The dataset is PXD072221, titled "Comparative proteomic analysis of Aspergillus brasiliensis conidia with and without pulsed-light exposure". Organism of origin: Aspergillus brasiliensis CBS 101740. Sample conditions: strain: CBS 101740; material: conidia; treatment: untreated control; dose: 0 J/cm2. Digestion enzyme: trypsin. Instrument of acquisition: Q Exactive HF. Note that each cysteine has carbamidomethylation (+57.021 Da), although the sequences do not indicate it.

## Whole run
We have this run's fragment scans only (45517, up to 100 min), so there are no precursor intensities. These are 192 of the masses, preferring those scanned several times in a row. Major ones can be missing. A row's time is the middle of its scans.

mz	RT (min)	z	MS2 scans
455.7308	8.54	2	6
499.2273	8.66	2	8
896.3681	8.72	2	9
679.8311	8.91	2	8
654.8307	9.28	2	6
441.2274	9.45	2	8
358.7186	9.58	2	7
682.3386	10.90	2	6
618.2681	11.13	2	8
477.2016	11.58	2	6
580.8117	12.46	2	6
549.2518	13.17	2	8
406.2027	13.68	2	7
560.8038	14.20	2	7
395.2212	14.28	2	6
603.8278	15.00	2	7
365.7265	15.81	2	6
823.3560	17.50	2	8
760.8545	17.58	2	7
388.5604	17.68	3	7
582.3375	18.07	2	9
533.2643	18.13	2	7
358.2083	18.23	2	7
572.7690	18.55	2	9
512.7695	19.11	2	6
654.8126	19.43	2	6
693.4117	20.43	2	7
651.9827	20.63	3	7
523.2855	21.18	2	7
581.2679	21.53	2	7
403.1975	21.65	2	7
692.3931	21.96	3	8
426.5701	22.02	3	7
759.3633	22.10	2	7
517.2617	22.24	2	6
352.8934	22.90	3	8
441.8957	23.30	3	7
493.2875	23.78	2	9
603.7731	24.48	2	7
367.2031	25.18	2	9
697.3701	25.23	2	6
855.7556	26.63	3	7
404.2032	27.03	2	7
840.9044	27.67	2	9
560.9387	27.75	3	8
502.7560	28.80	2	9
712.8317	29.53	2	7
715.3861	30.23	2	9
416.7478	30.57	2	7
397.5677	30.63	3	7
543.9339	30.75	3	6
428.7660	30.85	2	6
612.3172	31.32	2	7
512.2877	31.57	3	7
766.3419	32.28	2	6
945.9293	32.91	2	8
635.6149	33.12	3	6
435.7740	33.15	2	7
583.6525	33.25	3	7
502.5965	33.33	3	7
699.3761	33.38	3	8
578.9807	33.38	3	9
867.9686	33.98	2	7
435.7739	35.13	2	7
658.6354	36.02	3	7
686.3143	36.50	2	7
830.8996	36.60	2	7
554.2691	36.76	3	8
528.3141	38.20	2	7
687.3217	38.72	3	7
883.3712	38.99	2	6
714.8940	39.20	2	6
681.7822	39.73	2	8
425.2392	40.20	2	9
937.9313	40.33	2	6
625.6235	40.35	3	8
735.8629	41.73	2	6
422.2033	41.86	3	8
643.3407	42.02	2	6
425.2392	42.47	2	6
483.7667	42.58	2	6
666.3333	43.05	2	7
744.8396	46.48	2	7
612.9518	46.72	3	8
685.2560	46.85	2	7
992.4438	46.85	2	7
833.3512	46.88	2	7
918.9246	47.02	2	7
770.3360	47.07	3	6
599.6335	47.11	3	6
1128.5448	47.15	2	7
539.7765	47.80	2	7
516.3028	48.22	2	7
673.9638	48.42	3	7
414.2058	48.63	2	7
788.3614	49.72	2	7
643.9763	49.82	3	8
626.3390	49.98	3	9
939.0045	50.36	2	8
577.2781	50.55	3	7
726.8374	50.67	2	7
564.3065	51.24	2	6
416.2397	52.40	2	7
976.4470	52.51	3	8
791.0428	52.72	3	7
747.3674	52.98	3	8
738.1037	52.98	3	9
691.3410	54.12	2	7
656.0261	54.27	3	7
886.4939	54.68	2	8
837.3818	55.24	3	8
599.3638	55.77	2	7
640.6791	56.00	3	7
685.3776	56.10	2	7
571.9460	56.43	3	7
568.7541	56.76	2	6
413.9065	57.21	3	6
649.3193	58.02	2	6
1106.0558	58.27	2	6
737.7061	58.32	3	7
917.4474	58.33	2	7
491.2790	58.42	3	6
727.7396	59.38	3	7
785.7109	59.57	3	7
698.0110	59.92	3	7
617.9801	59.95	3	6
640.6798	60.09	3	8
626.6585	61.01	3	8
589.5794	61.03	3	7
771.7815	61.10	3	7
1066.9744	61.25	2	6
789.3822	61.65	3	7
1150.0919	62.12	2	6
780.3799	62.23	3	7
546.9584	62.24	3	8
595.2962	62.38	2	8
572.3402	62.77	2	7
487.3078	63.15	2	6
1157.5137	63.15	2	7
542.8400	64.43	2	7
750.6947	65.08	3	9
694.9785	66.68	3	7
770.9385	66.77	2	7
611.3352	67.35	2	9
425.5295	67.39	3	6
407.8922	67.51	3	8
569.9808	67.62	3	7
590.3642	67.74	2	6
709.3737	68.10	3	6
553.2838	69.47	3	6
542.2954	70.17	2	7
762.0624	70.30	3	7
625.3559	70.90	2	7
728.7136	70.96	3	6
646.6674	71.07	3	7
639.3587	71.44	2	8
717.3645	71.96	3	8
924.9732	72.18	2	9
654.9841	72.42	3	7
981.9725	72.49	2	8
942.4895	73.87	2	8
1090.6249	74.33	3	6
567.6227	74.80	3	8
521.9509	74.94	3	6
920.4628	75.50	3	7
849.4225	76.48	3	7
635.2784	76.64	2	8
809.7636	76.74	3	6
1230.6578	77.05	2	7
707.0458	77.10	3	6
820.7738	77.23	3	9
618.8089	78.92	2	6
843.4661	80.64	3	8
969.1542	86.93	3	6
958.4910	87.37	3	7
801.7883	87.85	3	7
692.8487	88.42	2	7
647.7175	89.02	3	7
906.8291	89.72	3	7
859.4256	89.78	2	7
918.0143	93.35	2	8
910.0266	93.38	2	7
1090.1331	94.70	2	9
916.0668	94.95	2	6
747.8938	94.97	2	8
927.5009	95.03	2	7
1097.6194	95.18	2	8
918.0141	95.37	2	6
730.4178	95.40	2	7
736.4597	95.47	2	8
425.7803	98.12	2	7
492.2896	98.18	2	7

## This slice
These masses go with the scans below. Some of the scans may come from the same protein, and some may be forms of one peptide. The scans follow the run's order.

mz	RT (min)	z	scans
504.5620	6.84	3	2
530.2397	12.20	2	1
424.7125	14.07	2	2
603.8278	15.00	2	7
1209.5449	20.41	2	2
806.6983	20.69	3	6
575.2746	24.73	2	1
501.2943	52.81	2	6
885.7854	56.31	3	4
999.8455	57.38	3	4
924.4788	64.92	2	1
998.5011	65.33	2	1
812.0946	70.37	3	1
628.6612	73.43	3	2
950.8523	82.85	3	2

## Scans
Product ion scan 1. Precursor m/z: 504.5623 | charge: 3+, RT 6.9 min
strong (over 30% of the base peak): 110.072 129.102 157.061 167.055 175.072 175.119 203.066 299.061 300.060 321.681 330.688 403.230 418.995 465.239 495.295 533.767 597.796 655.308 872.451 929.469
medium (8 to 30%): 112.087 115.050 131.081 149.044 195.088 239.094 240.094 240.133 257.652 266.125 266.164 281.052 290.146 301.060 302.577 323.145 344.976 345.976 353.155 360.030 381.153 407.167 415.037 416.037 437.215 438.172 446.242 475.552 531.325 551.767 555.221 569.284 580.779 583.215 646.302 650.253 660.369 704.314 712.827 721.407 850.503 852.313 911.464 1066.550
Top candidate: SDDGAHGPDEKLDR
Estimated confidence: very high
Peak annotations:
- 175.12: y1 +R
- 290.15: y2 +D
- 403.23: y3 +L
- 531.33: y4 +K
- 266.16: y4(2+)
- 660.37: y5 +E
- 330.69: y5(2+)
- 872.45: y7 +PD
- 929.47: y8 +G
- 465.24: y8(2+)
- 533.77: y9(2+) +H
- 569.28: y10(2+) +A
- 597.80: y11(2+) +G
- 655.31: y12(2+) +D
- 712.83: y13(2+) +D
- 475.55: y13(3+)
- 203.07: b2 +SD
- 583.22: b6
- 852.31: b9 +GPD
- 555.22: b11(2+) +EK
- 257.65: y4-NH3(2+)
- 321.68: y5-H2O(2+)
- 911.46: y8-H2O
- 646.30: y12-H2O(2+)
- 704.31: y13-NH3(2+)
- 175.07: a2
- 195.09: internal HG
- 266.13: internal GAH
- 323.15: internal GAHG
- 381.15: internal DGAH
- 407.17: internal HGPD
- 110.07: imm. H
- 112.09: imm. R-NH3

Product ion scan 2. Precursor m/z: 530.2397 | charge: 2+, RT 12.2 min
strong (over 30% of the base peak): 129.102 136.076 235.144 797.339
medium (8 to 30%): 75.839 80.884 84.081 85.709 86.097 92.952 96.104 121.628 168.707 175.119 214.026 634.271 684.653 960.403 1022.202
Top candidate: VYYENESR
Estimated confidence: very high
Peak annotations:
- 175.12: y1 +R
- 634.27: y5
- 797.34: y6 +Y
- 960.40: y7 +Y
- 235.14: a2
- 136.08: imm. Y

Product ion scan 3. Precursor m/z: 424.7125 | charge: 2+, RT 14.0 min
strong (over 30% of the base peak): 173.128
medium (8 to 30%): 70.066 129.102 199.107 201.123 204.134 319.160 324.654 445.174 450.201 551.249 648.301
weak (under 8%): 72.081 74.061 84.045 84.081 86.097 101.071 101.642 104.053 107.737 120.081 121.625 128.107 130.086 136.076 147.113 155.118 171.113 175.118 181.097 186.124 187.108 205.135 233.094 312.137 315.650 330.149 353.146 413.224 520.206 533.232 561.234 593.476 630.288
Top candidate: TVPTMDGK
Estimated confidence: very high
Peak annotations:
- 147.11: y1 +K
- 204.13: y2 +G
- 319.16: y3 +D
- 450.20: y4 +M
- 551.25: y5 +T
- 648.30: y6 +P
- 324.65: y6(2+)
- 201.12: b2 +TV
- 129.10: y1-H2O
- 130.09: y1-NH3
- 186.12: y2-H2O
- 187.11: y2-NH3
- 630.29: y6-H2O
- 315.65: y6-H2O(2+)
- 74.06: a1
- 173.13: a2
- 171.11: internal PT-CO
- 181.10: internal PT-H2O
- 199.11: internal PT
- 233.09: internal TM
- 312.14: internal PTM-H2O
- 330.15: internal PTM
- 445.17: internal PTMD
- 70.07: imm. P
- 72.08: imm. V
- 84.08: imm. K-NH3
- 104.05: imm. M
- 205.14: y2+i

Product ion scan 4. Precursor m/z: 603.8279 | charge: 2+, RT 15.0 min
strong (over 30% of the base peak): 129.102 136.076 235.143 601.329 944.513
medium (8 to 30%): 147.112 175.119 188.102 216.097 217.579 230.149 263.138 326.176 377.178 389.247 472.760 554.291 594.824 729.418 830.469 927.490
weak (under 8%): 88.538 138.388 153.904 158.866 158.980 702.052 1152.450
Top candidate: VYNTKPDLTR
Estimated confidence: very high
Peak annotations:
- 175.12: y1 +R
- 389.25: y3 +LT
- 601.33: y5 +PD
- 729.42: y6 +K
- 830.47: y7 +T
- 944.51: y8 +N
- 472.76: y8(2+)
- 554.29: y9(2+) +Y
- 263.14: b2 +VY
- 377.18: b3 +N
- 927.49: y8-NH3
- 235.14: a2
- 594.82: precursor-H2O(2+)
- 188.10: internal NT-CO
- 216.10: internal NT
- 230.15: internal TK
- 136.08: imm. Y

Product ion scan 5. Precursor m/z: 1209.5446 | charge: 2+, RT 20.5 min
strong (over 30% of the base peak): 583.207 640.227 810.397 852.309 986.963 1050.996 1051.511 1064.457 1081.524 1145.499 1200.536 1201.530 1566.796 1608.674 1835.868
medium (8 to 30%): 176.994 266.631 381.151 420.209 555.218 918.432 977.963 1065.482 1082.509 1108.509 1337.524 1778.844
Compared with scan 1, the neutral mass is about 906.41 Da heavier. Recurring here: scan 1's b6, b9 and b11(2+). Shifted by that mass, divided by the ion's charge: scan 1's y1 to 1081.52 (y9 here), y7 to 1778.84 (y15 here), y8 to 1835.87 (y16 here), y8(2+) to 918.43 (y16(2+) here), y9(2+) to 986.96 (y17(2+) here).
Top candidate: SDDGAHGPDEKLDRDNYIQ[Deamidated]GSK
Estimated confidence: high
Peak annotations:
- 420.21: y4
- 810.40: y7 +NYI
- 1081.52: y9 +RD
- 1778.84: y15
- 1835.87: y16 +G
- 918.43: y16(2+)
- 986.96: y17(2+) +H
- 1051.00: y19(2+) +GA
- 1108.51: y20(2+) +D
- 583.21: b6
- 640.23: b7 +G
- 852.31: b9 +PD
- 555.22: b11(2+) +EK
- 1608.67: b15
- 1064.46: b19(2+)
- 977.96: y17-H2O(2+)
- 1200.54: precursor-H2O(2+)
- 381.15: internal DGAH

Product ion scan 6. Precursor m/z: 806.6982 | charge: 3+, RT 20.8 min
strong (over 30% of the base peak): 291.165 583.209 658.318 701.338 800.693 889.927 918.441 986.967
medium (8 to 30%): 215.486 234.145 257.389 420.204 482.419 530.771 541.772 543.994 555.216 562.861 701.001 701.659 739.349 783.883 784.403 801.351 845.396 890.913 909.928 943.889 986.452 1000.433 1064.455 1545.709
The same neutral mass as scan 5, in a different charge state and at about the same time. A modification may sit on another residue here, which would move the fragments between the two sites. The peaks in common include scan 5's b6, b19(2+), y16(2+) and y17(2+).
Top candidate: SDDGAHGPDEKLDRDN[Deamidated]YIQGSK
Estimated confidence: low
Competing matches: SDDGAHGPDEKLDRDNYIQ[Deamidated]GSK (very low)
Too few site-determining ions to place the modification firmly.
Peak annotations (best match):
- 234.15: y2 +SK
- 291.17: y3 +G
- 783.88: y13(2+)
- 889.93: y15(2+) +PD
- 918.44: y16(2+) +G
- 986.97: y17(2+) +H
- 701.00: y19(3+) +GA
- 583.21: b6
- 943.89: b17(2+)
- 1000.43: b18(2+) +I
- 1064.46: b19(2+) +Q
- 909.93: y16-NH3(2+)
- 555.22: a6
- 800.69: precursor-H2O(3+)
- 701.34: y19(3+)+i

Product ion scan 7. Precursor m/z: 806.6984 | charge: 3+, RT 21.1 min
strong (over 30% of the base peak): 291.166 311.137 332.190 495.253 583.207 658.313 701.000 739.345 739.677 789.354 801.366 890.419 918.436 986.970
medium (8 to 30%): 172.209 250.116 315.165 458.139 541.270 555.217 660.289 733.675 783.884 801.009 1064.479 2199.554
Top candidate: SDDGAHGPDEKLDRDNYIQ[Deamidated]GSK
Estimated confidence: very low
Competing matches: SDDGAHGPDEKLDRDN[Deamidated]YIQGSK (very low)
Too few site-determining ions to place the modification firmly.
Peak annotations (best match):
- 291.17: y3 +GSK
- 541.27: y9(2+)
- 783.88: y13(2+)
- 918.44: y16(2+) +GPD
- 986.97: y17(2+) +H
- 701.00: y19(3+) +GA
- 739.35: y20(3+) +D
- 583.21: b6
- 1064.48: b19(2+)
- 660.29: b13-H2O(2+)
- 555.22: a6
- 801.01: precursor-NH3(3+)
- 739.68: y20(3+)+i

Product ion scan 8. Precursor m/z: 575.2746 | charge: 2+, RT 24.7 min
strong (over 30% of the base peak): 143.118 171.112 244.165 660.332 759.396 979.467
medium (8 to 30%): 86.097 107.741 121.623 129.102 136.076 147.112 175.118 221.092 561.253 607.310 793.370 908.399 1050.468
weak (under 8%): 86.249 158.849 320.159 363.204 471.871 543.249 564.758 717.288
Top candidate: VAADGESFEPK
Estimated confidence: very high
Peak annotations:
- 147.11: y1 +K
- 244.17: y2 +P
- 607.31: y5 +SFE
- 793.37: y7 +GE
- 908.40: y8 +D
- 1050.47: y10 +AA
- 171.11: b2 +VA
- 129.10: y1-H2O
- 143.12: a2

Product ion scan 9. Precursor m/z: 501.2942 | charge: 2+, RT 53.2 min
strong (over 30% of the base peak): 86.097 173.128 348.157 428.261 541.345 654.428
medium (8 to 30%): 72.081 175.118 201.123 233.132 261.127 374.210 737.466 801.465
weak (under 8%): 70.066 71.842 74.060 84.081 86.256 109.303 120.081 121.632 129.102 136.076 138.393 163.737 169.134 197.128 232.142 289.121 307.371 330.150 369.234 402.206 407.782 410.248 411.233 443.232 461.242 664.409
Top candidate: SIM[Oxidation]LLPVGR
Estimated confidence: very high
Peak annotations:
- 175.12: y1 +R
- 232.14: y2 +G
- 428.26: y4 +PV
- 541.35: y5 +L
- 654.43: y6 +L
- 801.47: y7 +M[Oxidation]
- 201.12: b2 +SI
- 348.16: b3 +M[Oxidation]
- 461.24: b4 +L
- 410.25: y4-H2O
- 411.23: y4-NH3
- 737.47: y7-CH4SO
- 330.15: b3-H2O
- 443.23: b4-H2O
- 173.13: a2
- 169.13: internal PV-CO
- 197.13: internal PV
- 233.13: internal IM[Oxidation]-CO
- 261.13: internal IM[Oxidation]
- 374.21: internal IM[Oxidation]L
- 70.07: imm. P
- 72.08: imm. V
- 86.10: imm. L/I

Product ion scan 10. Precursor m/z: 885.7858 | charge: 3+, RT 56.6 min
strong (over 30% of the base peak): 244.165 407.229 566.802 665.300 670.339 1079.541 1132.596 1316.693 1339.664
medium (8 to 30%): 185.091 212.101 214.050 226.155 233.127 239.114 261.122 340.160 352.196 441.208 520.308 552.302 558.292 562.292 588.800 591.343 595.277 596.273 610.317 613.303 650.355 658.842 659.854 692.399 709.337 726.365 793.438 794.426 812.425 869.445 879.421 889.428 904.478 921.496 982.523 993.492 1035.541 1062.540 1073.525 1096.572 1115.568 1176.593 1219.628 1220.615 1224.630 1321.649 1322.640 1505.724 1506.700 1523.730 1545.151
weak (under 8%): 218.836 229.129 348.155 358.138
Top candidate: YPSLTIHGINGADPSPNQTTAIYPK
Estimated confidence: very high
Peak annotations:
- 244.17: y2 +PK
- 407.23: y3 +Y
- 520.31: y4 +I
- 591.34: y5 +A
- 692.40: y6 +T
- 793.44: y7 +T
- 921.50: y8 +Q
- 1035.54: y9 +N
- 1132.60: y10 +P
- 566.80: y10(2+)
- 1219.63: y11 +S
- 610.32: y11(2+)
- 1316.69: y12 +P
- 658.84: y12(2+)
- 261.12: b2 +YP
- 348.16: b3 +S
- 562.29: b5 +LT
- 812.43: b7 +IH
- 869.45: b8 +G
- 982.52: b9 +I
- 1096.57: b10 +N
- 1224.63: b12 +GA
- 1339.66: b13 +D
- 670.34: b13(2+)
- 1523.73: b15 +PS
- 226.16: y2-H2O
- 904.48: y8-NH3
- 1115.57: y10-NH3
- 558.29: y10-NH3(2+)
- 794.43: b7-H2O
- 1079.54: b10-NH3
- 1321.65: b13-H2O
- 1322.64: b13-NH3
- 1505.72: b15-H2O
- 1506.70: b15-NH3
- 233.13: a2
- 185.09: internal PS
- 212.10: internal PN
- 340.16: internal PNQ
- 352.20: internal TIH
- 441.21: internal PNQT

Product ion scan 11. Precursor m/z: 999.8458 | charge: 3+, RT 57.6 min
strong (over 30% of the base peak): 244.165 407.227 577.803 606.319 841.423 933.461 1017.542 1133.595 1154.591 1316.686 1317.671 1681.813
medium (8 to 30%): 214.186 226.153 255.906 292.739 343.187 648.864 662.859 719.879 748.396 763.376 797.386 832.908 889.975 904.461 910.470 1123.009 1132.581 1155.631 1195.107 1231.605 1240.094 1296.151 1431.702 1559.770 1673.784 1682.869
Against scan 10, the neutral mass is about 342.18 Da heavier. Shared peaks include that scan's y2, y3, y10 and y12. Shifted by that mass, divided by the ion's charge: that scan's b5 to 904.46 (b7 here), b7 to 1154.59 (b9 here), b13 to 1681.81 (b15 here), b13(2+) to 841.42 (b15(2+) here).
Top candidate: WRYPSLTIHGINGADPSPNQTTAIYPK
Estimated confidence: very high
Peak annotations:
- 244.17: y2 +PK
- 407.23: y3 +Y
- 1132.58: y10
- 1316.69: y12 +PS
- 1431.70: y13 +D
- 1559.77: y15 +GA
- 1673.78: y16 +N
- 343.19: b2 +WR
- 904.46: b7
- 1017.54: b8 +I
- 1154.59: b9 +H
- 577.80: b9(2+)
- 606.32: b10(2+) +G
- 662.86: b11(2+) +I
- 719.88: b12(2+) +N
- 748.40: b13(2+) +G
- 1681.81: b15 +AD
- 841.42: b15(2+)
- 933.46: b17(2+) +PS
- 1296.15: b24(2+)
- 226.15: y2-H2O
- 832.91: b15-NH3(2+)
- 1195.11: b22-H2O(2+)

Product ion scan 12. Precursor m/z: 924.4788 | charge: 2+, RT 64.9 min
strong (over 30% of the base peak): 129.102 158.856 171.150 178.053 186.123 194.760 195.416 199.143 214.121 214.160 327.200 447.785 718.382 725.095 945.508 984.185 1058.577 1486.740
Top candidate: NVFGGAENLNLNASLGTR at M+1
Estimated confidence: high
Peak annotations:
- 718.38: y7
- 945.51: y9 +NL
- 1058.58: y10 +L
- 1486.74: y15
- 214.12: b2 +NV
- 186.12: a2

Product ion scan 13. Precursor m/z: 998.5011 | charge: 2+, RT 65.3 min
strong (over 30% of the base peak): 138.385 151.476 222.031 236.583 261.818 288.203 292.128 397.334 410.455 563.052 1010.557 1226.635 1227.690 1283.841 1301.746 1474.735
Top candidate: SAYQATFDTPVLSNPDLR at M+1
Estimated confidence: low
Peak annotations:
- 288.20: y2 +LR
- 1010.56: y9
- 1226.64: y11 +DT
- 1474.74: y13 +TF
- 292.13: internal YQ

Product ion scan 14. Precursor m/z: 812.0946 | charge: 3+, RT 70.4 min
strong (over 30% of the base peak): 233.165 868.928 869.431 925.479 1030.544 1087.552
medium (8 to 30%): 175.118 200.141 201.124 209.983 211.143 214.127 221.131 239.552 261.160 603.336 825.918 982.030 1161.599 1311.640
Top candidate: IFNPLLSSNQDRPYTLSEALR
Estimated confidence: high
Peak annotations:
- 175.12: y1 +R
- 603.34: y10(2+)
- 868.93: y15(2+)
- 925.48: y16(2+) +L
- 982.03: y17(2+) +L
- 1030.54: y18(2+) +P
- 1087.55: y19(2+) +N
- 261.16: b2 +IF
- 233.17: a2
- 201.12: internal LS
- 211.14: internal PL
- 869.43: y15(2+)+i

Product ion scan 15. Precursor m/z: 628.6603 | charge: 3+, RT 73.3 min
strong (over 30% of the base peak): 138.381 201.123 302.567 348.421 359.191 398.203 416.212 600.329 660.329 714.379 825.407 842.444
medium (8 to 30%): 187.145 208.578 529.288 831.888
Top candidate: EGGSIGVTLDIQNALGPDK
Estimated confidence: high
Peak annotations:
- 359.19: y3 +PDK
- 416.21: y4 +G
- 529.29: y5 +L
- 600.33: y6 +A
- 714.38: y7 +N
- 842.44: y8 +Q
- 398.20: y4-H2O
- 825.41: y8-NH3
- 201.12: internal SI

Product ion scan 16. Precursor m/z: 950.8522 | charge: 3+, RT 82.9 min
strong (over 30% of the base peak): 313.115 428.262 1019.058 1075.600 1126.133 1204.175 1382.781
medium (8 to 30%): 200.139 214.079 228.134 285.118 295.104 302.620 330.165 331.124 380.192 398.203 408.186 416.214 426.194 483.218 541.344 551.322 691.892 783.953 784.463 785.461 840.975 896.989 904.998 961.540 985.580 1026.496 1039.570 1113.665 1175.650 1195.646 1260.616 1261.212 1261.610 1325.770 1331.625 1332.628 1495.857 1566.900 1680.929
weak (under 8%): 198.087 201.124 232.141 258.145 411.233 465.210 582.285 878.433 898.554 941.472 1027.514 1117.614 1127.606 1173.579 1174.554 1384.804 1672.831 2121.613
Against scan 15, the neutral mass is about 966.58 Da heavier. Moved by the same mass: scan 15's y3 to 1325.77 (y12 here), y4 to 1382.78 (y13 here), y5 to 1495.86 (y14 here), y6 to 1566.90 (y15 here), y7 to 1680.93 (y16 here).
Top candidate: EGGSIGVTLDIQNALGPDKSIMLLPVGR
Estimated confidence: very high
Peak annotations:
- 232.14: y2 +GR
- 428.26: y4 +PV
- 541.34: y5 +L
- 785.46: y7 +ML
- 898.55: y8 +I
- 985.58: y9 +S
- 1113.67: y10 +K
- 1325.77: y12 +PD
- 1382.78: y13 +G
- 691.89: y13(2+)
- 1495.86: y14 +L
- 1566.90: y15 +A
- 783.95: y15(2+)
- 1680.93: y16 +N
- 840.98: y16(2+)
- 905.00: y17(2+) +Q
- 961.54: y18(2+) +I
- 1019.06: y19(2+) +D
- 1075.60: y20(2+) +L
- 1126.13: y21(2+) +T
- 1175.65: y22(2+) +V
- 1204.18: y23(2+) +G
- 331.12: b4
- 411.23: y4-NH3
- 1117.61: y21-NH3(2+)
- 1195.65: y23-NH3(2+)
- 313.12: b4-H2O
- 426.19: b5-H2O
- 483.22: b6-H2O
- 582.29: b7-H2O
- 201.12: internal SI
- 258.15: internal GSI
- 330.17: internal TLD
- 398.20: internal GPDK

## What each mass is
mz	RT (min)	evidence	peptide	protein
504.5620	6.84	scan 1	SDDGAHGPDEKLDR	Peptidase M20 dimerisation domain-containing protein (A0A1L9U3D3)
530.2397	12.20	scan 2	VYYENESR	Cullin-1 (A0A1L9UPP8)
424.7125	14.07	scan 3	TVPTMDGK	Peptidase M20 dimerisation domain-containing protein (A0A1L9U3D3)
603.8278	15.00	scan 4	VYNTKPDLTR	Peptidase M20 dimerisation domain-containing protein (A0A1L9U3D3)
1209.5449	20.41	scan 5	SDDGAHGPDEKLDRDNYIQ[Deamidated]GSK	Peptidase M20 dimerisation domain-containing protein (A0A1L9U3D3)
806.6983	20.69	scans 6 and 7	SDDGAHGPDEKLDRDN[Deamidated]YIQGSK (uncertain)	Peptidase M20 dimerisation domain-containing protein (A0A1L9U3D3), if the peptide is right
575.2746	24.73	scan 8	VAADGESFEPK	Cullin-1 (A0A1L9UPP8)
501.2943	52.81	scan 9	SIM[Oxidation]LLPVGR	Peptidase M20 dimerisation domain-containing protein (A0A1L9U3D3)
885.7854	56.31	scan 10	YPSLTIHGINGADPSPNQTTAIYPK	Peptidase M20 dimerisation domain-containing protein (A0A1L9U3D3)
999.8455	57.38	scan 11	WRYPSLTIHGINGADPSPNQTTAIYPK	Peptidase M20 dimerisation domain-containing protein (A0A1L9U3D3)
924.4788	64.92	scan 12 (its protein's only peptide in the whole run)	NVFGGAENLNLNASLGTR at M+1	Bacterial surface antigen (D15) domain-containing protein (A0A1L9UYX3) (rests on one peptide)
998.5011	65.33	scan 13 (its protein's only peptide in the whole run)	SAYQATFDTPVLSNPDLR at M+1 (uncertain)	Bacterial surface antigen (D15) domain-containing protein (A0A1L9UYX3), if the peptide is right (rests on one peptide)
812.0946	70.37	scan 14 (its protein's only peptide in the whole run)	IFNPLLSSNQDRPYTLSEALR	Bacterial surface antigen (D15) domain-containing protein (A0A1L9UYX3) (rests on one peptide)
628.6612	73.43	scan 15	EGGSIGVTLDIQNALGPDK	Peptidase M20 dimerisation domain-containing protein (A0A1L9U3D3)
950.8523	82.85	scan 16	EGGSIGVTLDIQNALGPDKSIMLLPVGR	Peptidase M20 dimerisation domain-containing protein (A0A1L9U3D3)

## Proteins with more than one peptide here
- Scans 1, 3, 4, 5, 9, 10, 11, 15 and 16: 9 peptides of Peptidase M20 dimerisation domain-containing protein (ASPBRDRAFT_164186, A0A1L9U3D3). These scans cover residues 276-302, 311-318 and 372-431 of its 443 residues. Scans 6 and 7 may belong here too.
- Scans 2 and 8: 2 peptides of Cullin-1 (ASPBRDRAFT_194556, A0A1L9UPP8). These scans cover residues 229-236 and 342-352 of its 764 residues.
- Scans 12 and 14: 2 peptides of Bacterial surface antigen (D15) domain-containing protein (ASPBRDRAFT_115032, A0A1L9UYX3). These scans cover residues 80-100 and 171-188 of its 834 residues. Scan 13 may belong here too.